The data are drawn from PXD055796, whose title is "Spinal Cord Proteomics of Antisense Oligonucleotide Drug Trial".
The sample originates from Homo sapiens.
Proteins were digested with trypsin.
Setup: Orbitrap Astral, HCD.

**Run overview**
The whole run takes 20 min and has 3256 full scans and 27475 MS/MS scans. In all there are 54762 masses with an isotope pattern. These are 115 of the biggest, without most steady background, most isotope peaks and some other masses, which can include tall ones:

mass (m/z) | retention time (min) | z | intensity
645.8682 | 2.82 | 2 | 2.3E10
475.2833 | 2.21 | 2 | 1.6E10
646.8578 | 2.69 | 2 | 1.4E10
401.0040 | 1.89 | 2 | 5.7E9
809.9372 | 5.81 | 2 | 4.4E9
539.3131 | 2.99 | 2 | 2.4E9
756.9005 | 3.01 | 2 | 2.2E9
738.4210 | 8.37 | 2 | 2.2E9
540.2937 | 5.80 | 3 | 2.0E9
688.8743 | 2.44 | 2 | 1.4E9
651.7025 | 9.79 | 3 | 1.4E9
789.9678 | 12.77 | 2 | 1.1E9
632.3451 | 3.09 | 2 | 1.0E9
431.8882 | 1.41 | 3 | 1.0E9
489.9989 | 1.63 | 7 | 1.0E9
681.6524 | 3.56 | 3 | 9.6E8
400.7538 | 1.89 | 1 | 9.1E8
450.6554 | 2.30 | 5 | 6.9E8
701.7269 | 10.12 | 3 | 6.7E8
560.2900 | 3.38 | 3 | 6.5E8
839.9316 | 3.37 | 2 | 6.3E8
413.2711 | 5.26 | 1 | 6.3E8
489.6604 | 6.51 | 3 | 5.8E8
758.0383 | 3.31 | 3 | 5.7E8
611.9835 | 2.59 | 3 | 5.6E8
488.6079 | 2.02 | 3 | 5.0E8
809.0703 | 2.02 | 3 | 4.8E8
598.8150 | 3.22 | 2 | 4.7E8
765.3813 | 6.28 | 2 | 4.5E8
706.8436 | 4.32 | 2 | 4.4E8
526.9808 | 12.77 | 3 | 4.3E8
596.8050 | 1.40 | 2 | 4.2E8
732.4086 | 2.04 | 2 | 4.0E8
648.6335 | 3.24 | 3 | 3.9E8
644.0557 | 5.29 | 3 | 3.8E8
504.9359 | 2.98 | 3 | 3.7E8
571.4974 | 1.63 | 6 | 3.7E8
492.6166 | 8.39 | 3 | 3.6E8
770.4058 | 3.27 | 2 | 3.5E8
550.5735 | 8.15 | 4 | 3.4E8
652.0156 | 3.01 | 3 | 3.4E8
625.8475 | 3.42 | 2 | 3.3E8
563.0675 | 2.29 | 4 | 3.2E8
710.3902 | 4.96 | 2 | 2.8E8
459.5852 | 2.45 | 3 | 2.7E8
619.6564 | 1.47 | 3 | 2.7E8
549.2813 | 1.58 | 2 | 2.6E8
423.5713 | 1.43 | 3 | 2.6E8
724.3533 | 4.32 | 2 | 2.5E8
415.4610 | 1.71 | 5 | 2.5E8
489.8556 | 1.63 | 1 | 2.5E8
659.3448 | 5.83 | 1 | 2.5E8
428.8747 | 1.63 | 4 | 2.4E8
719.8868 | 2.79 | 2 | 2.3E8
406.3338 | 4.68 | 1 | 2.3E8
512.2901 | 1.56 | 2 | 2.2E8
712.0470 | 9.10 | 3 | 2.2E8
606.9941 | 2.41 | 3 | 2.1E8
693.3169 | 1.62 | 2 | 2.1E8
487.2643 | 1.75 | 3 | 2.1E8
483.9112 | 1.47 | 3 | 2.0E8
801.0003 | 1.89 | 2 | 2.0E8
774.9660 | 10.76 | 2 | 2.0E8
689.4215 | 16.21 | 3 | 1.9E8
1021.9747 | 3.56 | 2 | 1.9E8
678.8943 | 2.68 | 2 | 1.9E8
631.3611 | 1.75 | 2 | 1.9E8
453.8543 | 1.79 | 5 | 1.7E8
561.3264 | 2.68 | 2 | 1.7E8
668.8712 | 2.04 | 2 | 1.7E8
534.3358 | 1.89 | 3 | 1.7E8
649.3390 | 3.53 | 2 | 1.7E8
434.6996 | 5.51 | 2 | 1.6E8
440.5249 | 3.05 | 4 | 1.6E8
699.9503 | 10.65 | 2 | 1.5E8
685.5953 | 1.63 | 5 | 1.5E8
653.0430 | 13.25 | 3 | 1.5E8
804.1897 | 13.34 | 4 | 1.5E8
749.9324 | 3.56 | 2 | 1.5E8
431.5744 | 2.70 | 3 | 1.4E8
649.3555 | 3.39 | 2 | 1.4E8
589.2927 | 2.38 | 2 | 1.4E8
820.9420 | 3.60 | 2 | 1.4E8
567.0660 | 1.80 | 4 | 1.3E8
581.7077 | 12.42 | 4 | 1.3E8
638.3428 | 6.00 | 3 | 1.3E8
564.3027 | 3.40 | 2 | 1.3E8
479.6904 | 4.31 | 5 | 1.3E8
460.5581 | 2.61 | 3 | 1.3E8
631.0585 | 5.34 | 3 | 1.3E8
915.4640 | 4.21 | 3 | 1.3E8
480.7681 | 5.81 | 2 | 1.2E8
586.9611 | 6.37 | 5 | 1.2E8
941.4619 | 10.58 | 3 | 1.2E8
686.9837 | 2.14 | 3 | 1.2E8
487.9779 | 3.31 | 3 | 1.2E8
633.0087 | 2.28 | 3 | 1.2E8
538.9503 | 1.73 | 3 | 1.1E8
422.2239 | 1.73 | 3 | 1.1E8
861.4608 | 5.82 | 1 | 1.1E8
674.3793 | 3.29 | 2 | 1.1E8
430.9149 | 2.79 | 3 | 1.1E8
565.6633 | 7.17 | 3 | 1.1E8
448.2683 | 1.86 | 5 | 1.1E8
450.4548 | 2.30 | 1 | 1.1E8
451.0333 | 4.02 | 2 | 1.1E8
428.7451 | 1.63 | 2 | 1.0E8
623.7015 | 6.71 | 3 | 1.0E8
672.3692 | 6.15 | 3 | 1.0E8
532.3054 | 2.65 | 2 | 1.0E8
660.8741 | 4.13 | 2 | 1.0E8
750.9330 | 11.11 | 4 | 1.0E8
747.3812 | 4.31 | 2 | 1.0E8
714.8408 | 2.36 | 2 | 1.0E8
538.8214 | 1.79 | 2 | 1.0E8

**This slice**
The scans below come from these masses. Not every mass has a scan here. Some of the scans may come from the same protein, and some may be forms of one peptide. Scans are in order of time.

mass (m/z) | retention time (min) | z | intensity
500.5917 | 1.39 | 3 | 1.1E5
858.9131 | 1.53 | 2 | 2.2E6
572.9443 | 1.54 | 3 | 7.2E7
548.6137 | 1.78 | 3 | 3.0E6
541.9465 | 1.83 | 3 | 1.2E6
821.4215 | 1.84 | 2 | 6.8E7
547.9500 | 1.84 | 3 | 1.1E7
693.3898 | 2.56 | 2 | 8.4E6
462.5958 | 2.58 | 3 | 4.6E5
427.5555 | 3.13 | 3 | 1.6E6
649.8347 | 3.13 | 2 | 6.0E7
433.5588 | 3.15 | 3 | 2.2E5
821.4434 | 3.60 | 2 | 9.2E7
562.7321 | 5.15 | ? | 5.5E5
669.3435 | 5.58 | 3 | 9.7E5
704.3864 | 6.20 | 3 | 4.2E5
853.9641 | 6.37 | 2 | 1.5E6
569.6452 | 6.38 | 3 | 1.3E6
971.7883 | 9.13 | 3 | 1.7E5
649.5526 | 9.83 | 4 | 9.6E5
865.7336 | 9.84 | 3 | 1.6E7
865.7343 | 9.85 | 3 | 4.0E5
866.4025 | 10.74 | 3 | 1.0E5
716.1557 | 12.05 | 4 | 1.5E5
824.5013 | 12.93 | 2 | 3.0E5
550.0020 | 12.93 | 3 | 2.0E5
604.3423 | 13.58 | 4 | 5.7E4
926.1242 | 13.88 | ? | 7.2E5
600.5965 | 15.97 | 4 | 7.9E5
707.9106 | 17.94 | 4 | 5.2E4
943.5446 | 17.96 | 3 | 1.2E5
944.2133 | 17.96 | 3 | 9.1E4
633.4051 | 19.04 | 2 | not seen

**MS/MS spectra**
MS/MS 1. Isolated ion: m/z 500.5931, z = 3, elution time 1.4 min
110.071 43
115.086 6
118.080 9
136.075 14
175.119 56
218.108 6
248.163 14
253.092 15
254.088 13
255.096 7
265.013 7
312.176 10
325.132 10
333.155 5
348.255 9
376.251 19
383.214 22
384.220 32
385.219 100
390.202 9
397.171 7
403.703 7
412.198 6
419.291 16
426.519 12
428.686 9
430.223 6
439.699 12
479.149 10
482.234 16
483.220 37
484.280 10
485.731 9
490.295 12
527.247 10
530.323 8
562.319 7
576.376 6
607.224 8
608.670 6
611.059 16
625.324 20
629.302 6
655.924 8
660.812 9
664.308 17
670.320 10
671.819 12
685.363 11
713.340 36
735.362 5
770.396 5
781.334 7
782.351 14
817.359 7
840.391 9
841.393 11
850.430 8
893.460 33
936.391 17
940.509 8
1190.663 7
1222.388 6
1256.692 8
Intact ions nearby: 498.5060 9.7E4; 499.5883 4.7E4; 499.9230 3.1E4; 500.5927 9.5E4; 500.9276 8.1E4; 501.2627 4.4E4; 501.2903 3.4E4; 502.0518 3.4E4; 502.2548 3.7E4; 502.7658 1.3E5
Proposed peptide: [TMTpro]-PQEQYTHHR
Confidence in the match: 98%
Source protein: Delta-sarcoglycan (SGCD, Q92629)
Annotation:
110.071: imm H
136.075: imm Y
175.119: y1
312.176: y2
412.198: y6-H2O++
485.731: y7++
530.323: b2
713.340: y5
770.396: b4-NH3
841.393: y6

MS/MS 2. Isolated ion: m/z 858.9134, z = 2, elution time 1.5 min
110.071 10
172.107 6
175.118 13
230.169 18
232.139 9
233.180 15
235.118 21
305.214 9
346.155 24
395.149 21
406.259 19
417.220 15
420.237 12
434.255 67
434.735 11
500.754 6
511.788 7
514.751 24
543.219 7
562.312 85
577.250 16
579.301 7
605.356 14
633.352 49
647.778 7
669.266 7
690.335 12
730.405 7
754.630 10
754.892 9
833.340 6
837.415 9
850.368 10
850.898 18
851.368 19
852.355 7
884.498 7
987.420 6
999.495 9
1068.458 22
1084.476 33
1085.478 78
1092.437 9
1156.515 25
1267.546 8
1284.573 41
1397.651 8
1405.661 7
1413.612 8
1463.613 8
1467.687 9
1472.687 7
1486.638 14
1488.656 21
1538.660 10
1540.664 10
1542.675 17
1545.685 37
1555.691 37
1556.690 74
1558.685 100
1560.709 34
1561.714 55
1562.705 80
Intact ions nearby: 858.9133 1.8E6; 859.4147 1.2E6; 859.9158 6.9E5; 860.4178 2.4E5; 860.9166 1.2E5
Proposed peptide: [TMTpro]-EQAPHC[Carbamidomethyl]IC[Carbamidomethyl]ANGR
Confidence in the match: 99%
Source protein: Alpha-2-macroglobulin (A2M, P01023)
Annotation:
110.071: imm H
175.118: y1
232.139: y2
305.214: cleaved tag
395.149: PHC[Carbamidomethyl] internal
406.259: a1
417.220: y4
434.255: b1
562.312: b2
577.250: y5
605.356: a3
633.352: b3
690.335: y6
730.405: b4
833.340: y7-NH3
850.368: y7
987.420: y8
1084.476: y9
1467.687: b10-H2O

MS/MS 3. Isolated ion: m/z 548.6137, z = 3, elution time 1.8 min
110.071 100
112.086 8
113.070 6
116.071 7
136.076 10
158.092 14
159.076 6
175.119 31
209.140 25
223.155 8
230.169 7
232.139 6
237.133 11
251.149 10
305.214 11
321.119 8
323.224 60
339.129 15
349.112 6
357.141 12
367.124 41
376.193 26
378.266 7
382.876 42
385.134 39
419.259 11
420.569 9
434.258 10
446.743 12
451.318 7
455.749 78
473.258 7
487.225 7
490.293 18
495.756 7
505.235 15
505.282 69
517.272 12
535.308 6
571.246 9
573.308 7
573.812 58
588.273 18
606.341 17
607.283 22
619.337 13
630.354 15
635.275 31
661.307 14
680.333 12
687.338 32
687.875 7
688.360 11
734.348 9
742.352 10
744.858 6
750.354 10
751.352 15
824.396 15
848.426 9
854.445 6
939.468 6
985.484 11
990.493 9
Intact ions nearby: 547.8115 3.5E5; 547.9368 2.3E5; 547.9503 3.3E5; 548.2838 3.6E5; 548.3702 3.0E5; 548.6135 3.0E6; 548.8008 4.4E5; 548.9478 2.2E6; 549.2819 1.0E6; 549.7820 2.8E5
Proposed peptide: [TMTpro]-ETAPTSAYSSPAR selected as M+2
Confidence in the match: 70%
Also possible: something unlisted (30%)
Source protein: Heat shock 70 kDa protein 12A (HSPA12A, O43301), if the peptide is right
Annotation:
112.086: imm R-NH3
136.076: imm Y
158.092: y1-NH3
175.119: y1
305.214: cleaved tag
376.193: y7++
434.258: b1
517.272: y5
535.308: b2
606.341: b3
680.333: y6
734.348: y7-NH3
939.468: y9

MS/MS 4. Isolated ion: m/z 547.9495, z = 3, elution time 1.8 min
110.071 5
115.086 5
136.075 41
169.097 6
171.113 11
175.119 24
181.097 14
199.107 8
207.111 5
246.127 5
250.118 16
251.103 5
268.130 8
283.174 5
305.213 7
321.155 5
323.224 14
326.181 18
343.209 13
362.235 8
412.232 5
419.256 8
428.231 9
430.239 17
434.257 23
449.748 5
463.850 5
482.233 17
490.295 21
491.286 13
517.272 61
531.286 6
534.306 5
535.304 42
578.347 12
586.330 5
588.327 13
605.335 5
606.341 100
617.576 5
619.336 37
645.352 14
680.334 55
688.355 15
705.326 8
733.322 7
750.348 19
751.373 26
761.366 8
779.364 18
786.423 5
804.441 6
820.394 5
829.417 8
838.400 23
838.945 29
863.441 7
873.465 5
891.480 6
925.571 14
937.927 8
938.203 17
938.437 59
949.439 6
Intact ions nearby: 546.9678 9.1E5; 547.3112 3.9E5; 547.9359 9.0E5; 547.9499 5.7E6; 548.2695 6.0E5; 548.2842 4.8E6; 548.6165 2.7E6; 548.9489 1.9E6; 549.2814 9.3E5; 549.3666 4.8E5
Proposed peptide: [TMTpro]-ETAPTSAYSSPAR
Confidence in the match: 99%
Source protein: Heat shock 70 kDa protein 12A (HSPA12A, O43301)
Annotation:
136.075: imm Y
169.097: AP internal
171.113: PT-CO internal
175.119: y1
181.097: PT-H2O internal
199.107: PT internal
207.111: y4-NH3++
251.103: YS internal
305.213: cleaved tag
326.181: y3-NH3
343.209: y3
412.232: y4-H2O
430.239: y4
434.257: b1
517.272: y5
535.304: b2
578.347: a3
588.327: b3-H2O
606.341: b3
680.334: y6
751.373: y7
786.423: b5-H2O
804.441: b5
820.394: y8-H2O
838.400: y8
873.465: b6-H2O
891.480: b6

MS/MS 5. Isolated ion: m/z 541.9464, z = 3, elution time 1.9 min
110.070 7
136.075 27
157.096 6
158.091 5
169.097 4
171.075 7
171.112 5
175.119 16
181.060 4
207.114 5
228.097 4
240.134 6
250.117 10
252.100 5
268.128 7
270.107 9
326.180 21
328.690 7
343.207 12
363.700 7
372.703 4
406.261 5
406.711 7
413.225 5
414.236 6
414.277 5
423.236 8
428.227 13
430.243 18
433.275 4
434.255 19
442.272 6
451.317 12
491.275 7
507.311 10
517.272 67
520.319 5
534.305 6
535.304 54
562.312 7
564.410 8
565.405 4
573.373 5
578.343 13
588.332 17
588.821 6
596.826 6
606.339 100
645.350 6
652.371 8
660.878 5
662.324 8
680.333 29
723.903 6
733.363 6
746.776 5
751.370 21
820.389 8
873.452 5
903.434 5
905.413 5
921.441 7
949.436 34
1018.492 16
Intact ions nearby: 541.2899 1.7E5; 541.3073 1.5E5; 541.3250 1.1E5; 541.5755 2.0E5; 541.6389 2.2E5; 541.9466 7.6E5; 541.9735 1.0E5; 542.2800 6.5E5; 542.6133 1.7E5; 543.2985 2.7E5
Against scan 4, the neutral mass is about 18.01 Da lighter. Recurring here: that scan's b2, b3, y1, y3, y4, y5, y6 and y7. Shifted by that mass: that scan's b6 to 873.452, y8 to 820.389.
Proposed peptide: [TMTpro]-ETAPTS[Dehydrated]AYSSPAR
Confidence in the match: 65%
Also possible: [TMTpro]-ETAPT[Dehydrated]SAYSSPAR (25%)
Positional isomers that this scan does not fully resolve.
Source protein: Heat shock 70 kDa protein 12A (HSPA12A, O43301)
Annotation, taking the likeliest candidate:
136.075: imm Y
158.091: y1-NH3
169.097: AP internal
171.075: TS[Dehydrated] internal
175.119: y1
250.117: PTS[Dehydrated]-H2O internal
268.128: PTS[Dehydrated] internal
326.180: y3-NH3
343.207: y3
406.261: a1
430.243: y4
434.255: b1
507.311: a2
517.272: y5
535.304: b2
578.343: a3
588.332: b3-H2O
606.339: b3
662.324: y6-H2O
680.333: y6
733.363: y7-H2O
751.370: y7
820.389: y8
873.452: b6
903.434: y9-H2O
921.441: y9
1018.492: y10

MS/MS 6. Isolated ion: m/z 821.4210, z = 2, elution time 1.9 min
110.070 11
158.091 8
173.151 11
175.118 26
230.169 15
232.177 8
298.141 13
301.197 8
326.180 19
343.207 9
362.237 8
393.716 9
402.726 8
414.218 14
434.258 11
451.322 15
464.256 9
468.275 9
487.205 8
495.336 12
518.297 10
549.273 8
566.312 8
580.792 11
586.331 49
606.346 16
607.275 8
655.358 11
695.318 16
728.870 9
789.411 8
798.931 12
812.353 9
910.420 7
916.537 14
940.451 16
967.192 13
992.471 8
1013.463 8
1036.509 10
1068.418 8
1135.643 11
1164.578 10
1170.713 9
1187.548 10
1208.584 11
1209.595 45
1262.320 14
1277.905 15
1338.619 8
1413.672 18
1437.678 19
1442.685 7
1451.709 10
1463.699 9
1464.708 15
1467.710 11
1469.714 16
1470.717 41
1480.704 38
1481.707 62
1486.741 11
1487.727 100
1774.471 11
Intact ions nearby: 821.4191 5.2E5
Same neutral mass as scan 4, in a different charge state and at about the same time. Shared peaks include scan 4's b1, b3, y1 and y3.
Proposed peptide: [TMTpro]-ETAPTSAYSSPAR
Confidence in the match: 90%
Source protein: Heat shock 70 kDa protein 12A (HSPA12A, O43301)
Annotation:
158.091: y1-NH3
175.118: y1
326.180: y3-NH3
343.207: y3
434.258: b1
606.346: b3
1036.509: y10
1208.584: y12
1467.710: b12

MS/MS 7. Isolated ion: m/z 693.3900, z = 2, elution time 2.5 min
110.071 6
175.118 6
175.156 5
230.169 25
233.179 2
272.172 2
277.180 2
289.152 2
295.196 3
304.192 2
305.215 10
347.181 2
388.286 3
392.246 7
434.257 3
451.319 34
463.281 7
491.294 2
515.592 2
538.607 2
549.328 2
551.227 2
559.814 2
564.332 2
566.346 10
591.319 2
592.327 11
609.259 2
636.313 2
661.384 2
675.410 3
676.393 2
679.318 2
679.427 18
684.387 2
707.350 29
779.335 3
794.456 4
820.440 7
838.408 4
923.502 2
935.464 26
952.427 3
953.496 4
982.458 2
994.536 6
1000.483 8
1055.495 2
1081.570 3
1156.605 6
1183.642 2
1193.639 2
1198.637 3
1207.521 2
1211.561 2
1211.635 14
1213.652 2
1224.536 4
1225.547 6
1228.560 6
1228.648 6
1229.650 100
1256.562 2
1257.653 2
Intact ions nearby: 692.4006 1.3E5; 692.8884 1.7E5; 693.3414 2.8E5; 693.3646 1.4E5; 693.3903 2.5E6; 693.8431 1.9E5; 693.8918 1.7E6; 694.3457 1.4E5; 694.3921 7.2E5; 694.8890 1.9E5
Proposed peptide: [TMTpro]-SAEDLDK[TMTpro]
Confidence in the match: 99%
Source protein: Glutathione S-transferase A1 (GSTA1, P08263) (or a close relative)
Annotation:
305.215: cleaved tag
392.246: b1
451.319: y1
463.281: b2
549.328: y2-NH3
564.332: a3
566.346: y2
592.327: b3
679.427: y3
684.387: prec-H2O++
707.350: b4
794.456: y4
820.440: b5
923.502: y5
935.464: b6
994.536: y6

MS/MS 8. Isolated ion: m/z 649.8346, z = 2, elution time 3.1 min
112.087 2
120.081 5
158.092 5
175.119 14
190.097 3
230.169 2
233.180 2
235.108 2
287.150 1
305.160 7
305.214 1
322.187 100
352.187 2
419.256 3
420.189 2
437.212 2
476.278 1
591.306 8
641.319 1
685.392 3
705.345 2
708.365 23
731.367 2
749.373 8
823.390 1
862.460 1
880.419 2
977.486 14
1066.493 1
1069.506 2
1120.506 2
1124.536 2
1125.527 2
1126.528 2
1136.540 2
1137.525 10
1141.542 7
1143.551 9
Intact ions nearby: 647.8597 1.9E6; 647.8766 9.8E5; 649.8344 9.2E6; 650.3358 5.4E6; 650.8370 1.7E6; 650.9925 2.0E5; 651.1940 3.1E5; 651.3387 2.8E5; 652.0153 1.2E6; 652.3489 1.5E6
Proposed peptide: [TMTpro]-NGDGTIDFR
Confidence in the match: 99%
Source protein: Hippocalcin-like protein 1 (HPCAL1, P37235) (or a close relative)
Annotation:
112.087: imm R-NH3
120.081: imm F
158.092: y1-NH3
175.119: y1
305.160: y2-NH3
305.214: cleaved tag
322.187: y2
419.256: b1
420.189: y3-NH3
437.212: y3
476.278: b2
591.306: b3
641.319: prec-NH3++
708.365: y6
731.367: b5-H2O
749.373: b5
823.390: y7
862.460: b6
880.419: y8
977.486: b7

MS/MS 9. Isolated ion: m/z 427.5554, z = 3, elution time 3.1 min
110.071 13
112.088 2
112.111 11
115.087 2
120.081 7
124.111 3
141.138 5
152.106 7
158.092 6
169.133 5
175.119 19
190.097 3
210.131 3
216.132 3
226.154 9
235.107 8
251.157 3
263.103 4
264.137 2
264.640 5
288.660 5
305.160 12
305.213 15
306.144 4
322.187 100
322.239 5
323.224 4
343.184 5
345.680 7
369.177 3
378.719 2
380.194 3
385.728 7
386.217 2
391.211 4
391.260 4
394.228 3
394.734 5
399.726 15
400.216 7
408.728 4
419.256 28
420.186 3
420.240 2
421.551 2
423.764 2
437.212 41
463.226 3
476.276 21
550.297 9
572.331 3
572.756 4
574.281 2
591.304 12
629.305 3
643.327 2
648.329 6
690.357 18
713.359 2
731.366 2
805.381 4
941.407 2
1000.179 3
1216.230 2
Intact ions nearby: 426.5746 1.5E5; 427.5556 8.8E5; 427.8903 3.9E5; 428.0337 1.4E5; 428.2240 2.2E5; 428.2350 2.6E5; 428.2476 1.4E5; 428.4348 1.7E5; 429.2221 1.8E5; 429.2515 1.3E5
Relative to scan 8, the neutral mass is about 18.01 Da lighter. The peaks in common include scan 8's b1, b2, b3, y1, y2 and y3. Moved by the same mass: scan 8's b5 to 731.366, y6 to 690.357, y7 to 805.381.
Proposed peptide: [TMTpro]-NGDGT[Dehydrated]IDFR
Confidence in the match: 90%
Source protein: Hippocalcin-like protein 1 (HPCAL1, P37235) (or a close relative)
Annotation:
112.088: imm R-NH3
120.081: imm F
158.092: y1-NH3
175.119: y1
235.107: DF-CO internal
263.103: DF internal
305.160: y2-NH3
305.213: cleaved tag
322.187: y2
345.680: y6++
369.177: DGT[Dehydrated]I internal
391.260: a1
419.256: b1
420.186: y3-NH3
421.551: prec-H2O+++
437.212: y3
476.276: b2
550.297: y4
574.281: b3-NH3
591.304: b3
648.329: b4
690.357: y6
713.359: b5-H2O
731.366: b5
805.381: y7

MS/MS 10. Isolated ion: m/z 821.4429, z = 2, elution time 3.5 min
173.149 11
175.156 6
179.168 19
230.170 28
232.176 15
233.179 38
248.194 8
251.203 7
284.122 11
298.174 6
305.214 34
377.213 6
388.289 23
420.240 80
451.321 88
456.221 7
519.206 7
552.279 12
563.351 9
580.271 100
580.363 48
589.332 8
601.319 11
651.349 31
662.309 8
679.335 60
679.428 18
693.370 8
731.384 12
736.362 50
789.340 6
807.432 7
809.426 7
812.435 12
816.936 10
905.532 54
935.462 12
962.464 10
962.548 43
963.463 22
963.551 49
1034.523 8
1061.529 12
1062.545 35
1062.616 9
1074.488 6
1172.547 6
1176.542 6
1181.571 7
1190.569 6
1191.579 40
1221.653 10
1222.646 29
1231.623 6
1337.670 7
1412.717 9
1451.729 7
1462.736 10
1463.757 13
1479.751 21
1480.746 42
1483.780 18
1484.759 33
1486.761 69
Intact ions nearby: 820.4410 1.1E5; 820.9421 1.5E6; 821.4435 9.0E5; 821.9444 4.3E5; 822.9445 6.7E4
Proposed peptide: unknown

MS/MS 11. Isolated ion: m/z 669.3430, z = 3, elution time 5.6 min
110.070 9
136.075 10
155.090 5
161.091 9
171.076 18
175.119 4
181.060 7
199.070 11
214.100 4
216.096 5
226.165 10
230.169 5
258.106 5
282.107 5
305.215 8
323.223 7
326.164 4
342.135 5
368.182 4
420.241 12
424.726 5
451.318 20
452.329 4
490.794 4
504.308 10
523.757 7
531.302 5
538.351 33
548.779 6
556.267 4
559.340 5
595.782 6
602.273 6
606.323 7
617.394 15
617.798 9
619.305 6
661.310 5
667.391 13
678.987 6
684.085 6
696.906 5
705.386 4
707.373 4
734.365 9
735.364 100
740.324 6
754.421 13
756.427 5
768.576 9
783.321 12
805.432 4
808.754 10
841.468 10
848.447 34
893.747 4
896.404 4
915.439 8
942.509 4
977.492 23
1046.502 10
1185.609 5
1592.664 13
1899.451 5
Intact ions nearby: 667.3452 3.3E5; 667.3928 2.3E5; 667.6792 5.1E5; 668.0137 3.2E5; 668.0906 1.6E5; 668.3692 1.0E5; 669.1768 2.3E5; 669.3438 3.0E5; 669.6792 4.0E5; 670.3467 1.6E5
Proposed peptide: [TMTpro]-DWEIESTSSESK[TMTpro]
Confidence in the match: 99%
Source protein: Ubiquitin carboxyl-terminal hydrolase 54 (USP54, Q70EL1)
Annotation:
226.165: y1++
305.215: cleaved tag
420.241: b1
451.318: y1
538.351: y2
606.323: b2
667.391: y3
707.373: a3
735.364: b3
754.421: y4
841.468: y5
848.447: b4
942.509: y6
977.492: b5
1046.502: b6-H2O

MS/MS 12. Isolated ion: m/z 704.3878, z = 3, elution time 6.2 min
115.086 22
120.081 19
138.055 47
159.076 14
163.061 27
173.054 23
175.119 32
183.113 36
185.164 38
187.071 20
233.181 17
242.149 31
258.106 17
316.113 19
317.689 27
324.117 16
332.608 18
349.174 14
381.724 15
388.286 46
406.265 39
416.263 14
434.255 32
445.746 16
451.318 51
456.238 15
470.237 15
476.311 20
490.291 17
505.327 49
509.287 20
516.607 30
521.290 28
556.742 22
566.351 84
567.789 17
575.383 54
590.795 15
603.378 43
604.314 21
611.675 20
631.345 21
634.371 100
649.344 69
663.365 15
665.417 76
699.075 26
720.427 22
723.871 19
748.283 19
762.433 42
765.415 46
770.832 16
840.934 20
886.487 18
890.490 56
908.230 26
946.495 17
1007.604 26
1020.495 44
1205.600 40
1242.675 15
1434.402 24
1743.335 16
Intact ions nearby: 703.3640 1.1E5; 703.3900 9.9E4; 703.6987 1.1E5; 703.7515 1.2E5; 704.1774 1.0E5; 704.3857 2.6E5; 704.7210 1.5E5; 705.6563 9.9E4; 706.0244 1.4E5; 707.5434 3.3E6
Proposed peptide: [TMTpro]-ESQLQEADLQVDK[TMTpro]
Confidence in the match: 99%
Source protein: Oligophrenin-1 (OPHN1, O60890)
Annotation:
316.113: EAD internal
406.265: a1
434.255: b1
451.318: y1
521.290: b2
566.351: y2
649.344: b3
665.417: y3
762.433: b4
890.490: b5
1205.600: b8

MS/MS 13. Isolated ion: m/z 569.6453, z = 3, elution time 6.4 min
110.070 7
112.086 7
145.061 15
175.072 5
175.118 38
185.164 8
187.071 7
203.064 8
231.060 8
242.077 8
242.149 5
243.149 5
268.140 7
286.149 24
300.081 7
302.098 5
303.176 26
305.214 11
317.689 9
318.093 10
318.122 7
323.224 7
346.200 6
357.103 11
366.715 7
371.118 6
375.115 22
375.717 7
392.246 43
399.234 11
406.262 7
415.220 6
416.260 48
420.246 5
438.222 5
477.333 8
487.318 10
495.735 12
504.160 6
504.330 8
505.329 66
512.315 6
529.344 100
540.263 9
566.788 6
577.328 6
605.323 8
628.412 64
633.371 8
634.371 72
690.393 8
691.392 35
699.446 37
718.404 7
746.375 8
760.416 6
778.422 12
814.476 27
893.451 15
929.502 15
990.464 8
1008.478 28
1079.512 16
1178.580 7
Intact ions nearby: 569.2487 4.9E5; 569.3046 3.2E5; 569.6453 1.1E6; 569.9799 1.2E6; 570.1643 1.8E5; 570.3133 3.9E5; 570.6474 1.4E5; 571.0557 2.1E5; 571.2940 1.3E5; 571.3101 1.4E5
Proposed peptide: [TMTpro]-SLEGSDDAVLLQR
Confidence in the match: 99%
Source protein: Dystrophin (DMD, P11532)
Annotation:
112.086: imm R-NH3
145.061: GS internal
175.072: SD-CO internal
175.118: y1
187.071: EG internal
203.064: SD internal
231.060: DD internal
242.149: LQ internal
286.149: y2-NH3
300.081: SDD-H2O internal
302.098: DDA internal
303.176: y2
305.214: cleaved tag
318.093: SDD internal
375.115: GSDD internal
392.246: b1
399.234: y3-NH3
416.260: y3
477.333: a2
487.318: b2-H2O
505.329: b2
512.315: y4-NH3
529.344: y4
628.412: y5
634.371: b3
691.392: b4
699.446: y6
760.416: b5-H2O
778.422: b5
814.476: y7
893.451: b6
929.502: y8
990.464: b7-H2O
1008.478: b7
1079.512: b8
1178.580: b9

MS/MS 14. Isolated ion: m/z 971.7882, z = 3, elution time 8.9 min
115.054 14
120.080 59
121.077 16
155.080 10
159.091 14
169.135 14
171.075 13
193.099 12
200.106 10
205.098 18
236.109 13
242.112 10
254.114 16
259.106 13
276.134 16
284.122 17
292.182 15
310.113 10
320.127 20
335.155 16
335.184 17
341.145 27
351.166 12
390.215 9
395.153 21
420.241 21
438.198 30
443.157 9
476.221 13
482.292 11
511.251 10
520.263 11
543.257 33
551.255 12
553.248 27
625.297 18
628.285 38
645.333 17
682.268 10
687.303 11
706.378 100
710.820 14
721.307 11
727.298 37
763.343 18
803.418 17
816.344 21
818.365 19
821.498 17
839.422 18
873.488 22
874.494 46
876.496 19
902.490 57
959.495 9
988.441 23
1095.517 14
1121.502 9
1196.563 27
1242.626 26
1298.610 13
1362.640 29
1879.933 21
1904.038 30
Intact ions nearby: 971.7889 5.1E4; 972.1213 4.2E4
Proposed peptide: no peptide assigned

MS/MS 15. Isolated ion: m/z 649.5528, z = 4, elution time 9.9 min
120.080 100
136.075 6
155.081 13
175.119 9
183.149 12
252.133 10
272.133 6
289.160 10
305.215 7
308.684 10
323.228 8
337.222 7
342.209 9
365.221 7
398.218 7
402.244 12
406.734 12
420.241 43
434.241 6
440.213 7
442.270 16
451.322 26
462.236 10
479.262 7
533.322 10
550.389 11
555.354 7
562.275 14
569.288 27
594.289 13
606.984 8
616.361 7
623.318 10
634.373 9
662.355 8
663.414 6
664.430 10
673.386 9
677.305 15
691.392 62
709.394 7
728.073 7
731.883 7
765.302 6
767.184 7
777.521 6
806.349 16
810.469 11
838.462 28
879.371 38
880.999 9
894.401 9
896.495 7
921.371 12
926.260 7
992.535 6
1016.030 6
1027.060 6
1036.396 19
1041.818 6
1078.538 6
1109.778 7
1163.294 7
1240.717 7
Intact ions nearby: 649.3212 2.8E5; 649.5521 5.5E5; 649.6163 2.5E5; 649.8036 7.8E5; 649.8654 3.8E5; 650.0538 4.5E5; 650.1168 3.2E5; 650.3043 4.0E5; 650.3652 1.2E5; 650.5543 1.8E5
Proposed peptide: [TMTpro]-DLTGFPGPLNDQDN[Deamidated]EDC[Carbamidomethyl]INR
Confidence in the match: 99%
Source protein: Alpha-2-macroglobulin (A2M, P01023)
Annotation:
120.080: imm F
155.081: PG internal
175.119: y1
252.133: PGP internal
272.133: y2-NH3
289.160: y2
305.215: cleaved tag
402.244: y3
420.241: b1
440.213: PLND internal
479.262: PGPLN internal
533.322: b2
562.275: y4
594.289: PGPLND internal
616.361: b3-H2O
634.373: b3
673.386: b4-H2O
677.305: y5
691.392: b4
806.349: y6
810.469: a5
838.462: b5
879.371: y15++
921.371: y7
992.535: b7
1036.396: y8

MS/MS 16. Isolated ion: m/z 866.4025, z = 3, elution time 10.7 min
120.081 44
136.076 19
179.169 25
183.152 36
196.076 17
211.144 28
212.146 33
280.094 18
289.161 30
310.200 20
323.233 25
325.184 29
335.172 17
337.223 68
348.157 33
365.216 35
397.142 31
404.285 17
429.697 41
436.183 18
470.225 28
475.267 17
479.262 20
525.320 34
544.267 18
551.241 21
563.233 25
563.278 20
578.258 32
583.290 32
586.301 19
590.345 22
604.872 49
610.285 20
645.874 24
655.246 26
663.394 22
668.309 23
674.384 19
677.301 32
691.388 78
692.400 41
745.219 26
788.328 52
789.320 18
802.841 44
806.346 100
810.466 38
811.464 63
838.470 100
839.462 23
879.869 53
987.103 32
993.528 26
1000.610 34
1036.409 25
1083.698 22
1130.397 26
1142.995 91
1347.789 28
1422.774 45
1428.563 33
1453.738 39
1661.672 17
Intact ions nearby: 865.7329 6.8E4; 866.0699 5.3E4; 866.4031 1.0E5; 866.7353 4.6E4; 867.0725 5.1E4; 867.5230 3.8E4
Proposed peptide: [TMTpro]-DLTGFPGPLNDQDN[Deamidated]EDC[Carbamidomethyl]INR selected as M+2
Confidence in the match: 45%
Also possible: something unlisted (55%)
Source protein: Alpha-2-macroglobulin (A2M, P01023), if the peptide is right
Annotation:
120.081: imm F
289.161: y2
325.184: PLN internal
365.216: PGPL internal
479.262: PGPLN internal
544.267: y4-H2O
663.394: a4
677.301: y5
691.388: b4
788.328: y6-H2O
789.320: y6-NH3
806.346: y6
810.466: a5
811.464: a5 iso1
838.470: b5
1036.409: y8

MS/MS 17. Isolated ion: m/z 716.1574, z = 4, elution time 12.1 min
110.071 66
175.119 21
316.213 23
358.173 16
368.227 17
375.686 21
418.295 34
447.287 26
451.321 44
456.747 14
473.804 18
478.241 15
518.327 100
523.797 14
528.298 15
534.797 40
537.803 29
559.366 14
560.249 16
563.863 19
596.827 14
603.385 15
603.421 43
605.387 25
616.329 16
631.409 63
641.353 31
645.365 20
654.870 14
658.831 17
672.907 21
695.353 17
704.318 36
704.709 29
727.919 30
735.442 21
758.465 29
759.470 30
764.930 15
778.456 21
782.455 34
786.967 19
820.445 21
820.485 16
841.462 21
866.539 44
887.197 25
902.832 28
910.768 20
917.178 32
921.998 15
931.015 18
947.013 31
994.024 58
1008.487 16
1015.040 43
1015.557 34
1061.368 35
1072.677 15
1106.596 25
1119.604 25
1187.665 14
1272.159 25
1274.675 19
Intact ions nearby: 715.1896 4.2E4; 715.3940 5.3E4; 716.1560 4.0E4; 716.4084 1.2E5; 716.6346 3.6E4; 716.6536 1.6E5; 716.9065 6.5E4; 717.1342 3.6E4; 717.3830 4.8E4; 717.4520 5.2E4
Proposed peptide: [TMTpro]-AAALQPLPATHAALYHGMALALLSR
Confidence in the match: 90%
Source protein: RNA polymerase II-associated protein 1 (RPAP1, Q9BWH6)
Annotation:
110.071: imm H
175.119: y1
447.287: b2
478.241: PATHA internal
518.327: b3
534.797: y10++
559.366: y5
616.329: y11++
631.409: b4
759.470: b5
947.013: y18++
1187.665: b21++

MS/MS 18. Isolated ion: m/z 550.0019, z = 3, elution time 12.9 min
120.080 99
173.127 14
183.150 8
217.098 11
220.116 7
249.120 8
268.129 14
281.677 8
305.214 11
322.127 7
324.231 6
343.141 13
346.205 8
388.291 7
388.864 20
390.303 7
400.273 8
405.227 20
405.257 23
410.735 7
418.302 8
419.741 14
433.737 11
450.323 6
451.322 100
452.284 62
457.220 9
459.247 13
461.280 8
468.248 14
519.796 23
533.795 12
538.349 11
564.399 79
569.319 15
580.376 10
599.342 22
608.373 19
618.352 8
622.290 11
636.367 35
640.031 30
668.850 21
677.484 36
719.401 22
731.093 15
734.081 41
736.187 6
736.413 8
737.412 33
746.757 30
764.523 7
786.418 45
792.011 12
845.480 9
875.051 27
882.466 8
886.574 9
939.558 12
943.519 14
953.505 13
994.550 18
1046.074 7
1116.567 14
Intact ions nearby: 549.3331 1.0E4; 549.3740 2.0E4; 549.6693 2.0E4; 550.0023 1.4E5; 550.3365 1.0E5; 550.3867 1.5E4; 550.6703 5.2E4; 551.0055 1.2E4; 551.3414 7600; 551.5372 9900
Proposed peptide: [TMTpro]-FPSTFSILK[TMTpro]
Confidence in the match: 98%
Source protein: Solute carrier family 25 member 53 (SLC25A53, Q5H9E4)
Annotation:
120.080: imm F
305.214: cleaved tag
451.322: y1
452.284: b1
564.399: y2
608.373: a3
618.352: b3-H2O
636.367: b3
677.484: y3
719.401: b4-H2O
737.412: b4
764.523: y4
953.505: b6-H2O

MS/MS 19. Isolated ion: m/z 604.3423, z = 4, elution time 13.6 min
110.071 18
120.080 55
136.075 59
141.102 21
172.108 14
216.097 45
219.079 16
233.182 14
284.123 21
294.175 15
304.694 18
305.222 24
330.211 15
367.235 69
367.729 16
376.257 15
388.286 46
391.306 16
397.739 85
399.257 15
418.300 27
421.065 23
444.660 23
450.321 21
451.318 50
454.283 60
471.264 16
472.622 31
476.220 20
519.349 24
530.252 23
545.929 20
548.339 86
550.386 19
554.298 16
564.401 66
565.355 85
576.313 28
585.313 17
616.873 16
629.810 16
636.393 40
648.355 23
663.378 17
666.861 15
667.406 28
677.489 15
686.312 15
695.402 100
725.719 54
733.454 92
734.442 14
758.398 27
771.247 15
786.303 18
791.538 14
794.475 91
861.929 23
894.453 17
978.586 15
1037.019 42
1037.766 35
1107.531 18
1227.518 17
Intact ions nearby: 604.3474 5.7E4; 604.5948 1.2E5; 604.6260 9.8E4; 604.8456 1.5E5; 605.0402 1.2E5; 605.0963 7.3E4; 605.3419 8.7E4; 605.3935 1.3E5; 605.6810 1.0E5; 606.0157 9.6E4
Proposed peptide: [TMTpro]-TAAFVLAM[Oxidation]LSQVEPANK[TMTpro]
Confidence in the match: 99%
Source protein: ATP-dependent RNA helicase DDX19B (DDX19B, Q9UMR2)
Annotation:
120.080: imm F
367.235: y4++
451.318: y1
548.339: b3
565.355: y2
636.393: y3
667.406: a4
695.402: b4
733.454: y4
794.475: b5
978.586: b7

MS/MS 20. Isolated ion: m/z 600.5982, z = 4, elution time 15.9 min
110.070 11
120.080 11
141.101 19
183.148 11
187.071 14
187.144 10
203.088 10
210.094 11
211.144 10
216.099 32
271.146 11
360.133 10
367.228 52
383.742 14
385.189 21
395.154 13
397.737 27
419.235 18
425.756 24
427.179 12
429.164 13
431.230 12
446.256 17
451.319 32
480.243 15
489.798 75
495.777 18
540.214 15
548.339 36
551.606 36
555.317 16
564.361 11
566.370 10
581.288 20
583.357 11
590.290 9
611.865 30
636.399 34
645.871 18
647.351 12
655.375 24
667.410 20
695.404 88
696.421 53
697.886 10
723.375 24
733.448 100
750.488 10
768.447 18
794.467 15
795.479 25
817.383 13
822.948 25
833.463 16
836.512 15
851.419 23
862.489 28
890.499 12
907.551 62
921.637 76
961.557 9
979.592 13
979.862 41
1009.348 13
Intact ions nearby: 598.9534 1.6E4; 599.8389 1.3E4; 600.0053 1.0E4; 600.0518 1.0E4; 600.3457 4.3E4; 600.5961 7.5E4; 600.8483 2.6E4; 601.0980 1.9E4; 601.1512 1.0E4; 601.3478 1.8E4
Proposed peptide: [TMTpro]-TAAFVLAMLSQVEPANK[TMTpro] selected as M+1
Confidence in the match: 99%
Source protein: ATP-dependent RNA helicase DDX19B (DDX19B, Q9UMR2)
Annotation:
120.080: imm F
367.228: y4++
451.319: y1
548.339: b3
636.399: y3
667.410: a4
695.404: b4
733.448: y4
794.467: b5
862.489: y5
907.551: b6
961.557: y6

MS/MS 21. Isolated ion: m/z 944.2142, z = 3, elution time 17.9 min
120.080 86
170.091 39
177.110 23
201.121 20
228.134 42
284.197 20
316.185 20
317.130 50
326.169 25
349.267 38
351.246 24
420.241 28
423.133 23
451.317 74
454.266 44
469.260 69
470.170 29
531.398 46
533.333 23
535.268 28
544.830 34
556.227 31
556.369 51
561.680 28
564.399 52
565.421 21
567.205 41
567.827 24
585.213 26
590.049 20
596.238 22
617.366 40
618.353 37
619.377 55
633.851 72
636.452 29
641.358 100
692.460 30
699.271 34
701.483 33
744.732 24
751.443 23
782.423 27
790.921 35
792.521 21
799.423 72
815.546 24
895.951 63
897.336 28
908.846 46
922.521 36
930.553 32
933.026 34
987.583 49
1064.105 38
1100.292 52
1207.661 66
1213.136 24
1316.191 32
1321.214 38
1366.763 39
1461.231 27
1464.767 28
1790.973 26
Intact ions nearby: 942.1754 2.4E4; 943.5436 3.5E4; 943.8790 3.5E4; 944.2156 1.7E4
Proposed peptide: [TMTpro]-IIGINGDFFANMVVDAVLAIK[TMTpro] selected as M+2
Confidence in the match: 80%
Also possible: something unlisted (20%)
Source protein: T-complex protein 1 subunit alpha (TCP1, P17987), if the peptide is right
Annotation:
120.080: imm F
451.317: y1
564.399: y2
701.483: b4
987.583: b7

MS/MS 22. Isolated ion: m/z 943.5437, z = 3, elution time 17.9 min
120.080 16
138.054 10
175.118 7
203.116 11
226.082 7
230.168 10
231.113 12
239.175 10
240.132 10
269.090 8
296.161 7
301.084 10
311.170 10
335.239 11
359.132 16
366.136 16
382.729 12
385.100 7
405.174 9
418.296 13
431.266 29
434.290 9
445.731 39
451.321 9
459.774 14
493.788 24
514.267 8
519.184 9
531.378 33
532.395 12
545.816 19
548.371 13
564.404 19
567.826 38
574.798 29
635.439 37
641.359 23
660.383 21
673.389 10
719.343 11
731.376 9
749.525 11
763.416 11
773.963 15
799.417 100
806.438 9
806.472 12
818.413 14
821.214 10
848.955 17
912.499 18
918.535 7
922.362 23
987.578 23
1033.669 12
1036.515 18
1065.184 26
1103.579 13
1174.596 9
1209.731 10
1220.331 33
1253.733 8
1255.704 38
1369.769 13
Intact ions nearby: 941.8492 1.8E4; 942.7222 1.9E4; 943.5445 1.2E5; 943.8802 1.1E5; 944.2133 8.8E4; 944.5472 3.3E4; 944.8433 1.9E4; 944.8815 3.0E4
Proposed peptide: [TMTpro]-IIGINGDFFANMVVDAVLAIK[TMTpro]
Confidence in the match: 90%
Source protein: T-complex protein 1 subunit alpha (TCP1, P17987)
Annotation:
120.080: imm F
418.296: b1
434.290: y1-NH3
451.321: y1
531.378: b2
564.404: y2
635.439: y3
987.578: b7
1033.669: y7

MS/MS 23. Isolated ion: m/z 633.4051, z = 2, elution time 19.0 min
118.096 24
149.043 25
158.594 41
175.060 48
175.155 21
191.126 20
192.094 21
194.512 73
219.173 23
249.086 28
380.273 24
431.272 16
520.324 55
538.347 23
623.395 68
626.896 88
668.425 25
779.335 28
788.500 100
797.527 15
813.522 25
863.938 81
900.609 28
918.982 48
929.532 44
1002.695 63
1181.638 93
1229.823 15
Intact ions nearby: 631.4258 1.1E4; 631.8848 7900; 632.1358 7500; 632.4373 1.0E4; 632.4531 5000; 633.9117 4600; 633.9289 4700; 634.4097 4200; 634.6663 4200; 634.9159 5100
Proposed peptide: unidentified

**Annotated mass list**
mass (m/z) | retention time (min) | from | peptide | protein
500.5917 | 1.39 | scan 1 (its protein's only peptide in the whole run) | [TMTpro]-PQEQYTHHR | SGCD (rests on one peptide)
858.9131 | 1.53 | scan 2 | [TMTpro]-EQAPHC[Carbamidomethyl]IC[Carbamidomethyl]ANGR | A2M
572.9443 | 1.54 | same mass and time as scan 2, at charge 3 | [TMTpro]-EQAPHC[Carbamidomethyl]IC[Carbamidomethyl]ANGR | A2M
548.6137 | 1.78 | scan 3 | [TMTpro]-ETAPTSAYSSPAR selected as M+2 (uncertain) | HSPA12A, if the peptide is right
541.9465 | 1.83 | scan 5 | [TMTpro]-ETAPTS[Dehydrated]AYSSPAR (site uncertain) | HSPA12A
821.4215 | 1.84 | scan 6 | [TMTpro]-ETAPTSAYSSPAR | HSPA12A
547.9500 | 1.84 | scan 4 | [TMTpro]-ETAPTSAYSSPAR | HSPA12A
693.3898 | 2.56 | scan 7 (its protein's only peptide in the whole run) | [TMTpro]-SAEDLDK[TMTpro] | GSTA1 (or a close relative) (rests on one peptide)
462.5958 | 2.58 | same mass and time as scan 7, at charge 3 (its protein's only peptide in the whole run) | [TMTpro]-SAEDLDK[TMTpro] | GSTA1 (or a close relative) (rests on one peptide)
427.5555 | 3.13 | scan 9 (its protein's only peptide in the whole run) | [TMTpro]-NGDGT[Dehydrated]IDFR | HPCAL1 (or a close relative) (rests on one peptide)
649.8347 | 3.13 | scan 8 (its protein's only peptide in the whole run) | [TMTpro]-NGDGTIDFR | HPCAL1 (or a close relative) (rests on one peptide)
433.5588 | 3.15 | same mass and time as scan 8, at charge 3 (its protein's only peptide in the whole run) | [TMTpro]-NGDGTIDFR | HPCAL1 (or a close relative) (rests on one peptide)
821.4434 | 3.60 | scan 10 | not assigned | -
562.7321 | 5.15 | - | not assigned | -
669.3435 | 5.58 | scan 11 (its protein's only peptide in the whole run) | [TMTpro]-DWEIESTSSESK[TMTpro] | USP54 (rests on one peptide)
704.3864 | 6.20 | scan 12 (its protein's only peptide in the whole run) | [TMTpro]-ESQLQEADLQVDK[TMTpro] | OPHN1 (rests on one peptide)
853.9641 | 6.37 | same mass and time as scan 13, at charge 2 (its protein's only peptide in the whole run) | [TMTpro]-SLEGSDDAVLLQR | DMD (rests on one peptide)
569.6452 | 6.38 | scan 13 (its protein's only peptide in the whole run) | [TMTpro]-SLEGSDDAVLLQR | DMD (rests on one peptide)
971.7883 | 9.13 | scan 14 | not assigned | -
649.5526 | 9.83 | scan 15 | [TMTpro]-DLTGFPGPLNDQDN[Deamidated]EDC[Carbamidomethyl]INR | A2M
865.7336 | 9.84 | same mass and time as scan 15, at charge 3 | [TMTpro]-DLTGFPGPLNDQDN[Deamidated]EDC[Carbamidomethyl]INR | A2M
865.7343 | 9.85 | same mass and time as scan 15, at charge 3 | [TMTpro]-DLTGFPGPLNDQDN[Deamidated]EDC[Carbamidomethyl]INR | A2M
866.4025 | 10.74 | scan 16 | [TMTpro]-DLTGFPGPLNDQDN[Deamidated]EDC[Carbamidomethyl]INR selected as M+2 (only a guess) | A2M, if the peptide is right
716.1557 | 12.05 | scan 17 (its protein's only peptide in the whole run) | [TMTpro]-AAALQPLPATHAALYHGMALALLSR | RPAP1 (rests on one peptide)
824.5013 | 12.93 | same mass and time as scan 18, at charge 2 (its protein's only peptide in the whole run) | [TMTpro]-FPSTFSILK[TMTpro] | SLC25A53 (rests on one peptide)
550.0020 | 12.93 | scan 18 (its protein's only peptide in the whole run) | [TMTpro]-FPSTFSILK[TMTpro] | SLC25A53 (rests on one peptide)
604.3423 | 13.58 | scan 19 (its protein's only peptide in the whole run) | [TMTpro]-TAAFVLAM[Oxidation]LSQVEPANK[TMTpro] | DDX19B (rests on one peptide)
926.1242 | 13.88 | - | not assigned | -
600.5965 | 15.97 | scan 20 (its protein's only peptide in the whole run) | [TMTpro]-TAAFVLAMLSQVEPANK[TMTpro] selected as M+1 | DDX19B (rests on one peptide)
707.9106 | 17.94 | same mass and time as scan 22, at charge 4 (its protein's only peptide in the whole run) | [TMTpro]-IIGINGDFFANMVVDAVLAIK[TMTpro] | TCP1 (rests on one peptide)
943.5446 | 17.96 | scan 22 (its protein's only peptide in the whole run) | [TMTpro]-IIGINGDFFANMVVDAVLAIK[TMTpro] | TCP1 (rests on one peptide)
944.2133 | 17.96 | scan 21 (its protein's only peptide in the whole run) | [TMTpro]-IIGINGDFFANMVVDAVLAIK[TMTpro] selected as M+2 (uncertain) | TCP1, if the peptide is right (rests on one peptide)
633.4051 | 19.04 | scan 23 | not assigned | -

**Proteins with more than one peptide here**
- Scans 2 and 15: 2 peptides of Alpha-2-macroglobulin (A2M, P01023). These scans cover residues 626-645 and 842-853 of its 1474 residues. Scan 16 may belong here too.